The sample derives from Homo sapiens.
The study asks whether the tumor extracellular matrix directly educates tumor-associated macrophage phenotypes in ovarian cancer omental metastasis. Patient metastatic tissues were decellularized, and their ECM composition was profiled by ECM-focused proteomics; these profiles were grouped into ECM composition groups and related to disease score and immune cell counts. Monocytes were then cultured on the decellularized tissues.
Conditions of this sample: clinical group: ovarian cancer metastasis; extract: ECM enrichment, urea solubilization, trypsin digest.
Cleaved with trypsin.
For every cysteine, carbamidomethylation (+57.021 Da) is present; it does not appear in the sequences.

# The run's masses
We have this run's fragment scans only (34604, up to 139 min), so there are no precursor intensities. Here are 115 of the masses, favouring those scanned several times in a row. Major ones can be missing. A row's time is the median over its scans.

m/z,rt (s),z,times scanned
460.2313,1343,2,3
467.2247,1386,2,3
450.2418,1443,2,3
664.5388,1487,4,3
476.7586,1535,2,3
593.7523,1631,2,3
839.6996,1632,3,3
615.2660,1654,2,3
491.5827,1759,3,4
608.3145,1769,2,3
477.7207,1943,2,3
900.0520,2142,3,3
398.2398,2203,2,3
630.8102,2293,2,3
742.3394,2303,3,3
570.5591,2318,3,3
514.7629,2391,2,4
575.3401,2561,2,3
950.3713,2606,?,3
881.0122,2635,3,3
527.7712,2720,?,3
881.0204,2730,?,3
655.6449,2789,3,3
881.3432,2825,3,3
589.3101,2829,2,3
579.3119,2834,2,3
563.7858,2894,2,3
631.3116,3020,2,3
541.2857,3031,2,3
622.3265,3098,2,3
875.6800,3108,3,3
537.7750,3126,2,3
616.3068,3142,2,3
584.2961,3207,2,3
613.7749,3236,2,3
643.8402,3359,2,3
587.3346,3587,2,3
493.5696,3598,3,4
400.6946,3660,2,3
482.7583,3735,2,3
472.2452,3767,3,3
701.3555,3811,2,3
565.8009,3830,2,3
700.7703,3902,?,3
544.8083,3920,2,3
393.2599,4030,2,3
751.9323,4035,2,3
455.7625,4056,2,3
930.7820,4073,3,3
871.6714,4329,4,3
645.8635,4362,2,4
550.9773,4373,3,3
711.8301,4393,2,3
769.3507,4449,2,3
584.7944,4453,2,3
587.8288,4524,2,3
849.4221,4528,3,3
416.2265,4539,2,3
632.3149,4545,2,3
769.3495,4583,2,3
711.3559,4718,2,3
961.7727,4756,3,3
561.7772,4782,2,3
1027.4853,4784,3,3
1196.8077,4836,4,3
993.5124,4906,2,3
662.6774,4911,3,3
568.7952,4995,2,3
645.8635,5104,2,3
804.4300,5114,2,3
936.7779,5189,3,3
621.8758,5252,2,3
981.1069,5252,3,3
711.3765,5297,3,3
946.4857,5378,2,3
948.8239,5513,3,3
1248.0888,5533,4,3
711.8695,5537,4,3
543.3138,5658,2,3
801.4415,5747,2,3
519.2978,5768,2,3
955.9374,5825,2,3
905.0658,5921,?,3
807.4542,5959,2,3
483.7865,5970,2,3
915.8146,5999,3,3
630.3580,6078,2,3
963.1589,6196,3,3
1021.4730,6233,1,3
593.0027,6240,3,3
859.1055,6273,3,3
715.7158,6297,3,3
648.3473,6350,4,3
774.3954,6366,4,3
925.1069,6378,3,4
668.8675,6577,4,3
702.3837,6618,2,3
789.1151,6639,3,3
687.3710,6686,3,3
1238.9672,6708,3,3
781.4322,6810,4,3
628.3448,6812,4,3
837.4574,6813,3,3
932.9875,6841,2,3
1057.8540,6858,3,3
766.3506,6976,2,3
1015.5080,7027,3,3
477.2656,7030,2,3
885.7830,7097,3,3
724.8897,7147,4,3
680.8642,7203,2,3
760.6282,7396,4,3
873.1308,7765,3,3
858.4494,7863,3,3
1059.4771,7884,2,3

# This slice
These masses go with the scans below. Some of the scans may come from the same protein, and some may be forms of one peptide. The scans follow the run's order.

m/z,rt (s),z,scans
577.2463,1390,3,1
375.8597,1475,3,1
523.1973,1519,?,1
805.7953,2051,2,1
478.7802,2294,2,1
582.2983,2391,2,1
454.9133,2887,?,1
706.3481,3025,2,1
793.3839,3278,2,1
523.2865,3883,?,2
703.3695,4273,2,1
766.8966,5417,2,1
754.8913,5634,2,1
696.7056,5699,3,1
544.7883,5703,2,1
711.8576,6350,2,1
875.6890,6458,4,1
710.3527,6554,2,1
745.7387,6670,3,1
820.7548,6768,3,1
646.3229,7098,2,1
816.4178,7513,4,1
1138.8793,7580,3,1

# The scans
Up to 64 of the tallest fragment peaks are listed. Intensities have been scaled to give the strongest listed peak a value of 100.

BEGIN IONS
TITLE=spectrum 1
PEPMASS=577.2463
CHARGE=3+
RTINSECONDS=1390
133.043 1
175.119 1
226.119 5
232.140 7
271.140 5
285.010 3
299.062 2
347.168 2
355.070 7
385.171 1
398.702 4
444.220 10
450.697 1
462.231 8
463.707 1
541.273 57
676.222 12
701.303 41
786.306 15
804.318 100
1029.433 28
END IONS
Top hit: KPCDTSDPQCPPDGR
Confidence in the match: confident
Next best: n/a
Explained peaks: 133.043 = imm(C(cam)), 175.119 = y1, 226.119 = internal PQ, 232.140 = y2, 271.140 = y5++, 347.168 = y3, 444.220 = y4, 463.707 = y8++, 541.273 = y5, 676.222 = internal PCDTSD, 701.303 = y6, 786.306 = b7-H2O, 804.318 = b7, 1029.433 = b9

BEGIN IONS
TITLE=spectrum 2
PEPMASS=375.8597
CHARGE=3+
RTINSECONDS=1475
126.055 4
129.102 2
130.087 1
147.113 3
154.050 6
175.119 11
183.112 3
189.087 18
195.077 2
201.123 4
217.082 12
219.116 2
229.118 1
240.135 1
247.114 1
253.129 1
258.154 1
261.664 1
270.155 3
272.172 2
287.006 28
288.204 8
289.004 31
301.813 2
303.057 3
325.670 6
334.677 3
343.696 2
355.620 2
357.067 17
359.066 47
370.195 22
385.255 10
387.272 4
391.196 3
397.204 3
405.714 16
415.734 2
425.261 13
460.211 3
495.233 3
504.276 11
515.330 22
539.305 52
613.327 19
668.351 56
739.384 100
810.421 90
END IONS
Top hit: SEVAAENHLR
Confidence in the match: confident
Next best: n/a
Explained peaks: 175.119 = y1, 189.087 = a2, 201.123 = internal EV-CO, 217.082 = b2, 229.118 = internal EV, 270.155 = y4++, 288.204 = y2, 325.670 = y5-H2O++, 334.677 = y5++, 370.195 = y6++, 397.204 = y7-NH3++, 405.714 = y7++, 425.261 = y3, 539.305 = y4, 668.351 = y5, 739.384 = y6, 810.421 = y7

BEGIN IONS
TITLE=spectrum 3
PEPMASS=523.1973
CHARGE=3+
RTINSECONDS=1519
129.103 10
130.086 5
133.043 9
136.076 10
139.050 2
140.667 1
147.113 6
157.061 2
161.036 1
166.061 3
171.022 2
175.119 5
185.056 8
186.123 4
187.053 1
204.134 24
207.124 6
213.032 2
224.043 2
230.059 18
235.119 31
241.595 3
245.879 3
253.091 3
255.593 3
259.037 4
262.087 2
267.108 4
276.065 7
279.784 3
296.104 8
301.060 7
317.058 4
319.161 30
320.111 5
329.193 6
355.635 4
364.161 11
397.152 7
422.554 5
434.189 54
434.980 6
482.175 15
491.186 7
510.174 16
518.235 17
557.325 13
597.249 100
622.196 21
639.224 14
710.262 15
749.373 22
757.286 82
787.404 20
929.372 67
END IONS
Top hit: CDPHEATCYDDGK
Confidence in the match: confident
Next best: n/a
Explained peaks: 129.103 = y1-H2O, 130.086 = y1-NH3, 133.043 = a1, 136.076 = imm(Y), 147.113 = y1, 186.123 = y2-H2O, 204.134 = y2, 207.124 = internal PH-CO, 235.119 = internal PH, 255.593 = b4++, 262.087 = internal TC, 267.108 = internal HE, 276.065 = b2, 319.161 = y3, 320.111 = b5++, 355.635 = b6++, 364.161 = internal PHE, 397.152 = b7-H2O++, 434.189 = y4, 510.174 = b4, 597.249 = y5, 639.224 = b5, 710.262 = b6, 757.286 = y6, 929.372 = y8

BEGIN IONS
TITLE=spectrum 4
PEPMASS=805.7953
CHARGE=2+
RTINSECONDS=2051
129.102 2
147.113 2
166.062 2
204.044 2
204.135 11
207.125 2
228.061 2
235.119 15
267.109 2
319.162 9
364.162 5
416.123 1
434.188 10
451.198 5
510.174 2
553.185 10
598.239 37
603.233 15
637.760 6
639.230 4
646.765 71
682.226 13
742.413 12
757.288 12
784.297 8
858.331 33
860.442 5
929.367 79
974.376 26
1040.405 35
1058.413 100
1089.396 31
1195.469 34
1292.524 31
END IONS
Relative to scan 3, the neutral mass is about 43.01 Da heavier. The peaks in common include that scan's y1, y2, y3, y4, y6 and y8. Shifted by that mass: that scan's b4 to 553.185, b5 to 682.226.
Top hit: [+43.0058]-CDPHEATCYDDGK
Confidence in the match: probable
Next best: n/a
Explained peaks: 129.102 = y1-H2O, 147.113 = y1, 204.044 = b1, 204.135 = y2, 207.125 = internal PH-CO, 235.119 = internal PH, 267.109 = internal HE, 319.162 = y3, 364.162 = internal PHE, 416.123 = b3, 434.188 = y4, 553.185 = b4, 598.239 = y10++, 637.760 = y11-H2O++, 646.765 = y11++, 682.226 = b5, 757.288 = y6, 858.331 = y7, 929.367 = y8, 1040.405 = y9-H2O, 1058.413 = y9, 1195.469 = y10, 1292.524 = y11

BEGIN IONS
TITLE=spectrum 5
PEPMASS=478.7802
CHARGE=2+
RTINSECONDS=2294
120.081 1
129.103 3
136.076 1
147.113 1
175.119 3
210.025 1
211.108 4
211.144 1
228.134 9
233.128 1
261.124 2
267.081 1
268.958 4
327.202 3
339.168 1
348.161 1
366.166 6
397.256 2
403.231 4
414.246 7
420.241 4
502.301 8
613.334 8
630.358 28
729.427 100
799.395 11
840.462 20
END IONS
Top hit: VQVQVVER
Confidence in the match: confident
Next best: n/a
Explained peaks: 175.119 = y1, 211.108 = b2-NH3, 228.134 = b2, 327.202 = b3, 403.231 = y3, 420.241 = y7-H2O++, 502.301 = y4, 613.334 = y5-NH3, 630.358 = y5, 729.427 = y6, 840.462 = y7-NH3

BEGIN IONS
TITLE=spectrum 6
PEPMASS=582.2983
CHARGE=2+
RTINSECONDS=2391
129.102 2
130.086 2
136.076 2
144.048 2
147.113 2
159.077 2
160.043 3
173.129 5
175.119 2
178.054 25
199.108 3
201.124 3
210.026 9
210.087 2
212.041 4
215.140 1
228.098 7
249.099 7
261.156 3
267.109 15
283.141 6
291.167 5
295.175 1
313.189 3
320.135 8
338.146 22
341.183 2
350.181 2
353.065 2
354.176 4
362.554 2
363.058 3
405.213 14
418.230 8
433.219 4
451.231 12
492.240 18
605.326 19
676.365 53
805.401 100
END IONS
Top hit: ASSIEALSSGNK
Confidence in the match: confident
Next best: n/a
Explained peaks: 129.102 = y1-H2O, 130.086 = y1-NH3, 147.113 = y1, 159.077 = b2, 173.129 = internal SI-CO, 201.124 = internal SI, 228.098 = b3-H2O, 261.156 = y2, 341.183 = b4-H2O, 405.213 = y4, 451.231 = y9-NH3++, 492.240 = y5, 605.326 = y6, 676.365 = y7, 805.401 = y8

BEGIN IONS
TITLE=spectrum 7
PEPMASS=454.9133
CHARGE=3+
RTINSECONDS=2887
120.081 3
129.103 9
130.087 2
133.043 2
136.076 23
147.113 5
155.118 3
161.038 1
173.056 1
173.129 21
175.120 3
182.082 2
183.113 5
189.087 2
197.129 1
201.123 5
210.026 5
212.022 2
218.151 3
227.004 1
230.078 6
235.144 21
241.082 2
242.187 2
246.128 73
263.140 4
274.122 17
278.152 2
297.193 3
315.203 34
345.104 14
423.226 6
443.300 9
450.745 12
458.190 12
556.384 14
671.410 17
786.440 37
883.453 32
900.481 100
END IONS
Top hit: VYSLNDDLKPAK
Confidence in the match: confident
Next best: n/a
Explained peaks: 129.103 = y1-H2O, 130.087 = y1-NH3, 136.076 = imm(Y), 147.113 = y1, 201.123 = y2-NH3, 218.151 = y2, 230.078 = internal ND, 235.144 = a2, 242.187 = internal LK, 263.140 = b2, 297.193 = y3-H2O, 315.203 = y3, 345.104 = internal NDD, 443.300 = y4, 450.745 = y8++, 458.190 = internal LNDD, 556.384 = y5, 671.410 = y6, 786.440 = y7, 883.453 = y8-NH3, 900.481 = y8

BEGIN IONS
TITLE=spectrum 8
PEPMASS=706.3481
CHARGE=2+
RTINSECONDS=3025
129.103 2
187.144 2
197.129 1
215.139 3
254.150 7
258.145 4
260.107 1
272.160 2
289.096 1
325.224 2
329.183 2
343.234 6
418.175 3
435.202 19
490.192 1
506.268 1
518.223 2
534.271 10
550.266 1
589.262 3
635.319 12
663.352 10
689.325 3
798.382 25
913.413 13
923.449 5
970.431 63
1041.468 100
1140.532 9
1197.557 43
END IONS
Top hit: LTGVAGN[+0.9840]YTVCQK
Confidence in the match: confident
Next best: n/a
Explained peaks: 129.103 = y1-H2O, 187.144 = a2, 197.129 = b2-H2O, 215.139 = b2, 254.150 = b3-H2O, 258.145 = y2-NH3, 260.107 = internal VC, 272.160 = b3, 289.096 = internal CQ, 329.183 = internal TGVA, 418.175 = y3-NH3, 435.202 = y3, 534.271 = y4, 635.319 = y5, 798.382 = y6, 913.413 = y7, 970.431 = y8, 1041.468 = y9, 1140.532 = y10, 1197.557 = y11

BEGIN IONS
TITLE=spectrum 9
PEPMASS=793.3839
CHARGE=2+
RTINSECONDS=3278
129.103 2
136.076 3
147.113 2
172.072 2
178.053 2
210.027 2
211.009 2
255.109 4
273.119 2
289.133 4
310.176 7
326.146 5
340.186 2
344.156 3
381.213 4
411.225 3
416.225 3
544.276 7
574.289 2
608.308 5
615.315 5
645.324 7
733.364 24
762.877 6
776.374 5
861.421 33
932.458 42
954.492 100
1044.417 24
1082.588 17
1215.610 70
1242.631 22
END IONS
Top hit: [+43.0058]-QTACKPEIAYAYK
Confidence in the match: probable
Next best: n/a
Explained peaks: 129.103 = y1-H2O, 136.076 = imm(Y), 147.113 = y1, 172.072 = b1, 255.109 = b2-H2O, 273.119 = b2, 289.133 = internal CK, 310.176 = y2, 326.146 = b3-H2O, 340.186 = internal PEI, 344.156 = b3, 381.213 = y3, 411.225 = internal PEIA, 544.276 = y4, 574.289 = internal PEIAY, 615.315 = y5, 645.324 = internal PEIAYA, 954.492 = y8, 1082.588 = y9

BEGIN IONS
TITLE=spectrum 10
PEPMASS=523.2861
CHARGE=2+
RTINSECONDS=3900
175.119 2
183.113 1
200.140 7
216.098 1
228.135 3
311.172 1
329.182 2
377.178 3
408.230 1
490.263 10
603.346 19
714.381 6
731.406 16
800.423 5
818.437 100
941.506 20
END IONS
Top hit: NLSQILSDR
Confidence in the match: confident
Next best: n/a
Explained peaks: 175.119 = y1, 200.140 = a2, 216.098 = internal SQ, 228.135 = b2, 311.172 = internal LSQ-H2O, 329.182 = internal LSQ, 377.178 = y3, 490.263 = y4, 603.346 = y5, 714.381 = y6-NH3, 731.406 = y6, 800.423 = y7-H2O, 818.437 = y7

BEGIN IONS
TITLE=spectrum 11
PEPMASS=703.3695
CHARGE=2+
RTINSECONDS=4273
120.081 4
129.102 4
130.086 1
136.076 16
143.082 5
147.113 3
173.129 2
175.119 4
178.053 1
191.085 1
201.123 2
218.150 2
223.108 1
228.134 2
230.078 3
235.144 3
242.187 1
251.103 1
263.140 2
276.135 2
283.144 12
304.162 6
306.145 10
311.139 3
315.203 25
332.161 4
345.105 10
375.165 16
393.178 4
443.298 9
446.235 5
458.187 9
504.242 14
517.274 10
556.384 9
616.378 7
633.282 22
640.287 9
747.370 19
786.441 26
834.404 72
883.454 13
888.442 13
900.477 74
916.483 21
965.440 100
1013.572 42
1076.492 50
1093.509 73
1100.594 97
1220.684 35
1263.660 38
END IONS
Relative to scan 7, this peptide measures about 43.01 Da heavier. Recurring here: that scan's y1, y2, y3, y4, y5, y7 and y8. Moved by the same mass: scan 7's b2 to 306.145.
Top hit: [+43.0058]-VYSLNDDLKPAK
Confidence in the match: probable
Next best: n/a
Explained peaks: 129.102 = y1-H2O, 130.086 = y1-NH3, 136.076 = imm(Y), 143.082 = b1, 147.113 = y1, 201.123 = y2-NH3, 218.150 = y2, 223.108 = internal YS-CO, 228.134 = internal LN, 230.078 = internal ND, 242.187 = internal LK, 251.103 = internal YS, 306.145 = b2, 315.203 = y3, 345.105 = internal NDD, 375.165 = b3-H2O, 393.178 = b3, 443.298 = y4, 458.187 = internal LNDD, 556.384 = y5, 786.441 = y7, 883.454 = y8-NH3, 900.477 = y8, 1013.572 = y9, 1100.594 = y10, 1263.660 = y11

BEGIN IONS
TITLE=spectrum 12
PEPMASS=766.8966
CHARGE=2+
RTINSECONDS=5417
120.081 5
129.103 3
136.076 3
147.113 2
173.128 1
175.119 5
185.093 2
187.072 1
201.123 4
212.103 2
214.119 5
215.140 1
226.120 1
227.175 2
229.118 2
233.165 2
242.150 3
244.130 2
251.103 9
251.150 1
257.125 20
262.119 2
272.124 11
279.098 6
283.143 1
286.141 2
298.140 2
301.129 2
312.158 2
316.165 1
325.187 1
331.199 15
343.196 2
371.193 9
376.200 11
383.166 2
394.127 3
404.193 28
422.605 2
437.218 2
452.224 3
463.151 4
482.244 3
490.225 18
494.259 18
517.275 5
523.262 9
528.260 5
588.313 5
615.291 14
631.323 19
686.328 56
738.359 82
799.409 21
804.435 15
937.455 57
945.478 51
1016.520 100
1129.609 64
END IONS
Top hit: [+43.0058]-VNFLASNIHYPSK
Confidence in the match: probable
Next best: n/a
Explained peaks: 120.081 = imm(F), 129.103 = y1-H2O, 136.076 = imm(Y), 147.113 = y1, 185.093 = internal PS, 251.150 = internal IH, 257.125 = b2, 262.119 = internal NF, 301.129 = internal HY, 331.199 = y3, 376.200 = a3, 404.193 = b3, 452.224 = internal SNIH, 494.259 = y4, 517.275 = b4, 528.260 = internal NIHY, 588.313 = b5, 631.323 = y5, 945.478 = y8, 1016.520 = y9, 1129.609 = y10

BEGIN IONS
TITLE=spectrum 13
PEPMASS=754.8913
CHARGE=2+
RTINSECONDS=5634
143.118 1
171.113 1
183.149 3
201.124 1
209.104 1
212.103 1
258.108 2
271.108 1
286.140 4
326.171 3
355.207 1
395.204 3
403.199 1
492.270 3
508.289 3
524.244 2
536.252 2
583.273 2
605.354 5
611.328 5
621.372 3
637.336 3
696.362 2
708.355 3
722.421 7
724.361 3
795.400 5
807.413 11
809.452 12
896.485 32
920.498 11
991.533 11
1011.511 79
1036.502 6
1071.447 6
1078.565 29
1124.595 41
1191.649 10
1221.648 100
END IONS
Top hit: WTPLN[+0.9840]SSTIIGYR
Confidence in the match: confident
Next best: n/a
Explained peaks: 143.118 = internal IG-CO, 171.113 = internal IG, 326.171 = internal PLN[+0.9840], 395.204 = y3, 508.289 = y4, 611.328 = y11++, 621.372 = y5, 722.421 = y6, 809.452 = y7, 896.485 = y8, 1011.511 = y9, 1124.595 = y10, 1221.648 = y11

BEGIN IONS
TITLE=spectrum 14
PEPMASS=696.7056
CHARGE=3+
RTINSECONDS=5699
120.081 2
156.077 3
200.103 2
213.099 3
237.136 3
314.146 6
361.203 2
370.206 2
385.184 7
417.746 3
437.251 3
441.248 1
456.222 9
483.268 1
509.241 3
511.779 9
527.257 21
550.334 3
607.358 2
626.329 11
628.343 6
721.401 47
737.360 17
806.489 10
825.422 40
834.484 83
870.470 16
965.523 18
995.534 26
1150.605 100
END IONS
Top hit: HVTVIGGGLMGAGIAQVAAATGH
Confidence in the match: confident
Next best: n/a
Explained peaks: 156.077 = y1, 200.103 = internal AQ, 213.099 = y2, 237.136 = b2, 314.146 = y3, 361.203 = b8++, 370.206 = internal GIAQ, 385.184 = y4, 417.746 = b9++, 437.251 = b4, 456.222 = y5, 483.268 = b10++, 511.779 = b11++, 527.257 = y6, 550.334 = b5, 607.358 = b6, 626.329 = y7, 721.401 = b8, 737.360 = y8-NH3, 806.489 = a9, 825.422 = y9, 834.484 = b9, 965.523 = b10, 995.534 = y11, 1150.605 = b13

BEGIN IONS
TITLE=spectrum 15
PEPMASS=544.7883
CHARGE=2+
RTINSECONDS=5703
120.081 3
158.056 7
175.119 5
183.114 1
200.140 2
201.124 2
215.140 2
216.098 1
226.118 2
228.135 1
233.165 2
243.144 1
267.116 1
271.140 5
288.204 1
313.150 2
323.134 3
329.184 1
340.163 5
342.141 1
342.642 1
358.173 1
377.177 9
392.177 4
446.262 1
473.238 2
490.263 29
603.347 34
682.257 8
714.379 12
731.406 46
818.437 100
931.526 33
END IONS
Against scan 10, the neutral mass is about 43.00 Da heavier. Shared peaks include scan 10's y1, y3, y4, y5, y6 and y7. Moved by the same mass: scan 10's b2 to 271.140.
Top hit: [+43.0058]-NLSQILSDR
Confidence in the match: probable
Next best: n/a
Explained peaks: 158.056 = b1, 175.119 = y1, 183.114 = internal LS-H2O, 201.124 = internal LS, 216.098 = internal SQ, 243.144 = a2, 271.140 = b2, 329.184 = internal LSQ, 340.163 = b3-H2O, 358.173 = b3, 377.177 = y3, 473.238 = y4-NH3, 490.263 = y4, 603.347 = y5, 714.379 = y6-NH3, 731.406 = y6, 818.437 = y7, 931.526 = y8

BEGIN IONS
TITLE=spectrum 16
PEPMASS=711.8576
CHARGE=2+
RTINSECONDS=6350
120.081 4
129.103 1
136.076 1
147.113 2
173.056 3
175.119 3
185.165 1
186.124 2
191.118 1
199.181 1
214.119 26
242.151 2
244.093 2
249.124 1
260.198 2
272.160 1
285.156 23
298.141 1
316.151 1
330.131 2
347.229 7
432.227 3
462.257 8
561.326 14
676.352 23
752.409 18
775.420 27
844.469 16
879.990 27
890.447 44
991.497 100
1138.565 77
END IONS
Top hit: [+43.0058]-GLAFTDVDVDSIK
Confidence in the match: probable
Next best: n/a
Explained peaks: 120.081 = imm(F), 129.103 = y1-H2O, 147.113 = y1, 186.124 = a2, 214.119 = b2, 249.124 = internal FT, 260.198 = y2, 285.156 = b3, 298.141 = internal TDV-H2O, 316.151 = internal TDV, 330.131 = internal DVD, 347.229 = y3, 432.227 = b4, 462.257 = y4, 561.326 = y5, 676.352 = y6, 775.420 = y7, 890.447 = y8, 991.497 = y9, 1138.565 = y10

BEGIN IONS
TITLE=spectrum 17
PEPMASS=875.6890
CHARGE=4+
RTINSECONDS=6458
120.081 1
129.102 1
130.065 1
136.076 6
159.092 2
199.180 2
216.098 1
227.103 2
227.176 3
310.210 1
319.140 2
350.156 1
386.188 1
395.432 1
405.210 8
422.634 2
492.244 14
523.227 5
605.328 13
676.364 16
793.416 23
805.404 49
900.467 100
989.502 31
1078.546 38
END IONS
Compared with scan 6, this peptide measures about 2336.14 Da heavier. Shared peaks include that scan's y4, y5, y6, y7 and y8.
Top hit: LLLSQLDSHPSHSAVVN[+0.9840]WTSYASSIEALSSGNK
Confidence in the match: probable
Next best: n/a
Explained peaks: 129.102 = y1-H2O, 136.076 = imm(Y), 159.092 = imm(W), 199.180 = a2, 216.098 = internal SQ, 227.176 = b2, 405.210 = y4, 492.244 = y5, 605.328 = y6, 676.364 = y7, 793.416 = b15++, 805.404 = y8, 900.467 = b17++, 1078.546 = b20-H2O++

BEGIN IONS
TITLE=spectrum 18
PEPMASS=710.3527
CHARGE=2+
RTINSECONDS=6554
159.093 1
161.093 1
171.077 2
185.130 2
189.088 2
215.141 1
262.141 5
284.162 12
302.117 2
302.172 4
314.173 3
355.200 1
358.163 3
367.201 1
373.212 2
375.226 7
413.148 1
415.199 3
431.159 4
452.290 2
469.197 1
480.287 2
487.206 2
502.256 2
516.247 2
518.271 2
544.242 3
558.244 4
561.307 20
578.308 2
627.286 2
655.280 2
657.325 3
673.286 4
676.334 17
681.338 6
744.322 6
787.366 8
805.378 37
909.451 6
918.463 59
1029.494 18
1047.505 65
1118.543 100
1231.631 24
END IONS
Top hit: STLAEIEDWLDK
Confidence in the match: confident
Next best: n/a
Explained peaks: 159.093 = imm(W), 161.093 = a2, 171.077 = b2-H2O, 185.130 = internal LA, 189.088 = b2, 215.141 = internal TL, 262.141 = y2, 284.162 = b3-H2O, 302.117 = internal DW, 302.172 = b3, 314.173 = internal LAE, 355.200 = b4-H2O, 358.163 = internal IED, 373.212 = b4, 375.226 = y3, 413.148 = internal EDW-H2O, 415.199 = internal DWL, 431.159 = internal EDW, 487.206 = internal EIED, 502.256 = b5, 544.242 = internal IEDW, 561.307 = y4, 676.334 = y5, 787.366 = y6-H2O, 805.378 = y6, 918.463 = y7, 1029.494 = y8-H2O, 1047.505 = y8, 1118.543 = y9, 1231.631 = y10

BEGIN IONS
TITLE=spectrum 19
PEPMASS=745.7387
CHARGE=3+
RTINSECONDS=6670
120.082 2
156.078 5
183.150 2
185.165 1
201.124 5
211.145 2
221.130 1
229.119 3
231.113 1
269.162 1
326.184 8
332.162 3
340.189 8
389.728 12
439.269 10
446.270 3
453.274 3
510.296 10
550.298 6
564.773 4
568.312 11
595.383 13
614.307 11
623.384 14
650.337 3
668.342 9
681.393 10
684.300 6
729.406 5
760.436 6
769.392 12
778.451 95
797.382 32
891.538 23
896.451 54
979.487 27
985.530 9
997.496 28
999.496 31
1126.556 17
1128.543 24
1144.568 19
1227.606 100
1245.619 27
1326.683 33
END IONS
Top hit: VEGSSSHLVTFTVLPLEIGLH
Confidence in the match: confident
Next best: n/a
Explained peaks: 120.082 = imm(F), 156.078 = y1, 183.150 = internal LP-CO, 201.124 = a2, 211.145 = internal LP, 229.119 = b2, 269.162 = y2, 326.184 = y3, 340.189 = internal PLE, 389.728 = y7++, 439.269 = y4, 446.270 = y8++, 453.274 = internal LPLE, 510.296 = internal PLEIG, 550.298 = y5-H2O, 568.312 = y5, 614.307 = b12-H2O++, 681.393 = y6, 684.300 = b7, 760.436 = y7-H2O, 769.392 = a8, 778.451 = y7, 797.382 = b8, 891.538 = y8, 896.451 = b9, 979.487 = b10-H2O, 997.496 = b10, 1126.556 = b11-H2O, 1144.568 = b11, 1227.606 = b12-H2O, 1245.619 = b12, 1326.683 = b13-H2O

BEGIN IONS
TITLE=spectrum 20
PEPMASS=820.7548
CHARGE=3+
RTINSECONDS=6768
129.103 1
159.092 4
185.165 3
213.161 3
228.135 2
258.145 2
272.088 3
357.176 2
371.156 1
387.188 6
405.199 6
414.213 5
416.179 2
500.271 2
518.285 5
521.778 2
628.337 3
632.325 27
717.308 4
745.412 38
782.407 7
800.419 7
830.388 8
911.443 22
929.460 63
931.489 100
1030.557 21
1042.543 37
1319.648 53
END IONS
Top hit: IVTGEQTAELVSDSVWLNIEEK
Confidence in the match: confident
Next best: n/a
Explained peaks: 129.103 = y1-H2O, 159.092 = imm(W), 185.165 = a2, 213.161 = b2, 228.135 = internal LN, 258.145 = y2-H2O, 357.176 = internal NIE, 387.188 = y3-H2O, 405.199 = y3, 414.213 = internal WLN, 416.179 = internal TGEQ, 500.271 = b5, 518.285 = y4, 628.337 = b6, 632.325 = y5, 745.412 = y6, 782.407 = b8-H2O, 800.419 = b8, 911.443 = b9-H2O, 929.460 = b9, 931.489 = y7, 1030.557 = y8, 1042.543 = b10, 1319.648 = y11

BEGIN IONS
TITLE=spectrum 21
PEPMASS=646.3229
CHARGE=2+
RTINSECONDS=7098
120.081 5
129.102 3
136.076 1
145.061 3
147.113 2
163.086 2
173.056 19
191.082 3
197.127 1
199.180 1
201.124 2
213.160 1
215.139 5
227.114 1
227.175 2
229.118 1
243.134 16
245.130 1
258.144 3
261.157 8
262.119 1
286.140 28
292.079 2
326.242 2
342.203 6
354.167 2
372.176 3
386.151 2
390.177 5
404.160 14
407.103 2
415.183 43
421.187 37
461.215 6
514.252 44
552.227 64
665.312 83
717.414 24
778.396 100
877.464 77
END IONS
Top hit: [+43.0058]-ELEVLLMCNK
Confidence in the match: probable
Next best: n/a
Explained peaks: 129.102 = y1-H2O, 145.061 = a1, 147.113 = y1, 173.056 = b1, 199.180 = internal LL-CO, 201.124 = internal EV-CO, 213.160 = internal VL, 215.139 = internal LE-CO, 227.175 = internal LL, 229.118 = internal EV, 243.134 = internal LE, 245.130 = internal LM, 258.144 = a2, 261.157 = y2, 286.140 = b2, 292.079 = internal MC, 326.242 = internal VLL, 342.203 = internal LEV, 404.160 = y3-NH3, 415.183 = b3, 421.187 = y3, 514.252 = b4, 552.227 = y4, 665.312 = y5, 778.396 = y6, 877.464 = y7

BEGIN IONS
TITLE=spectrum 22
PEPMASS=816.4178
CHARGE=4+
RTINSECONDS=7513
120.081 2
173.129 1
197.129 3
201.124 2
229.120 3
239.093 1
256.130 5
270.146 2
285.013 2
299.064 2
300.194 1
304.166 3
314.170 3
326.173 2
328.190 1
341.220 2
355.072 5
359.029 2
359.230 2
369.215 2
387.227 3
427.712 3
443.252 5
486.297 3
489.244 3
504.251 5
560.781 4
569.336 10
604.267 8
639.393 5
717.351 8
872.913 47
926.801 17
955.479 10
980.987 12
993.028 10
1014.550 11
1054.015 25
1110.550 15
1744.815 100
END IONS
Top hit: VSSIVVN[+0.9840]ITELFSKPELESSFTHLDQGER
Confidence in the match: probable
Next best: n/a
Explained peaks: 120.081 = imm(F), 173.129 = internal SI-CO, 201.124 = internal SI, 229.120 = internal N[+0.9840]I, 256.130 = b3-H2O, 300.194 = internal SIV, 304.166 = y2, 314.170 = internal VVN[+0.9840], 328.190 = internal VN[+0.9840]I, 359.230 = a4, 369.215 = b4-H2O, 387.227 = b4, 427.712 = y7++, 486.297 = b5, 489.244 = y4, 604.267 = y5, 717.351 = y6, 872.913 = y15++, 1054.015 = y18++, 1110.550 = y19++, 1744.815 = y15

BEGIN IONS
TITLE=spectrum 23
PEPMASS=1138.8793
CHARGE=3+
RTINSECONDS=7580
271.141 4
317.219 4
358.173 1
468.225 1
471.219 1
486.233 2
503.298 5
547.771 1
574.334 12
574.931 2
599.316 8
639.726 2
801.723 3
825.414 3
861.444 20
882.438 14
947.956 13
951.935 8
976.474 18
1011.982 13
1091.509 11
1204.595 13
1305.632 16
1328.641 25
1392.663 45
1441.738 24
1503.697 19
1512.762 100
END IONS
Top hit: [+43.0058]-NLSQILSDREEIAHNMQSTLDDATDAWGIK
Confidence in the match: probable
Next best: n/a
Explained peaks: 271.141 = b2, 317.219 = y3, 358.173 = b3, 468.225 = b4-H2O, 486.233 = b4, 503.298 = y4, 574.334 = y5, 599.316 = b5, 825.414 = b14++, 861.444 = y8, 882.438 = b15++, 947.956 = b16++, 951.935 = y17++, 976.474 = y9, 1011.982 = b17++, 1091.509 = y10, 1204.595 = y11, 1305.632 = y12, 1328.641 = b11, 1392.663 = y13, 1441.738 = b12, 1503.697 = y14-NH3, 1512.762 = b13

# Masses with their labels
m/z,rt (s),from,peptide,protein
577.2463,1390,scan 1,KPCDTSDPQCPPDGR,VNN1
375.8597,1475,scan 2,SEVAAENHLR,PDIA5
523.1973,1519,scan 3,CDPHEATCYDDGK,FN1
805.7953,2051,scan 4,[+43.0058]-CDPHEATCYDDGK,FN1
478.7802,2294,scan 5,VQVQVVER,FLOT1
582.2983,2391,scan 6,ASSIEALSSGNK,VNN1
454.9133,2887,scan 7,VYSLNDDLKPAK,C5
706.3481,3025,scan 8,LTGVAGN[+0.9840]YTVCQK,VNN1
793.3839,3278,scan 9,[+43.0058]-QTACKPEIAYAYK,C5
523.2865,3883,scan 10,NLSQILSDR,STOM
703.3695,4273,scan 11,[+43.0058]-VYSLNDDLKPAK,C5
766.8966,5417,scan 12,[+43.0058]-VNFLASNIHYPSK,VNN1
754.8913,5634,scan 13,WTPLN[+0.9840]SSTIIGYR,FN1
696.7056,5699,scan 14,HVTVIGGGLMGAGIAQVAAATGH,HADH
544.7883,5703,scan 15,[+43.0058]-NLSQILSDR,STOM
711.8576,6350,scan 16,[+43.0058]-GLAFTDVDVDSIK,FN1
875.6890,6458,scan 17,LLLSQLDSHPSHSAVVN[+0.9840]WTSYASSIEALSSGNK,VNN1
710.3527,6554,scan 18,STLAEIEDWLDK,MYOF
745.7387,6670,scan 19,VEGSSSHLVTFTVLPLEIGLH,C5
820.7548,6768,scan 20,IVTGEQTAELVSDSVWLNIEEK,C5
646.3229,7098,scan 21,[+43.0058]-ELEVLLMCNK,RPL32
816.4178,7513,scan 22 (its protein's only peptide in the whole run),VSSIVVN[+0.9840]ITELFSKPELESSFTHLDQGER,PECAM1 (rests on one peptide)
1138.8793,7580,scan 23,[+43.0058]-NLSQILSDREEIAHNMQSTLDDATDAWGIK,STOM

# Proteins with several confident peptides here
- Scans 1, 6, 8, 12 and 17: 5 peptides of Pantetheinase (VNN1, O95497). These scans cover residues 143-157, 260-272, 299-331 and 347-359 of its 513 residues.
- Scans 3, 4, 13 and 16: 3 peptides of Fibronectin (FN1, P02751). These scans cover residues 1287-1299, 1728-1740 and 2379-2391 of its 2477 residues.
- Scans 7, 9, 11, 19 and 20: 4 peptides of Complement C5 (C5, P01031). These scans cover residues 145-156, 545-566, 888-908 and 1550-1562 of its 1676 residues.
- Scans 10, 15 and 23: 2 peptides of Stomatin (STOM, P27105). These scans cover residues 159-188 of its 288 residues.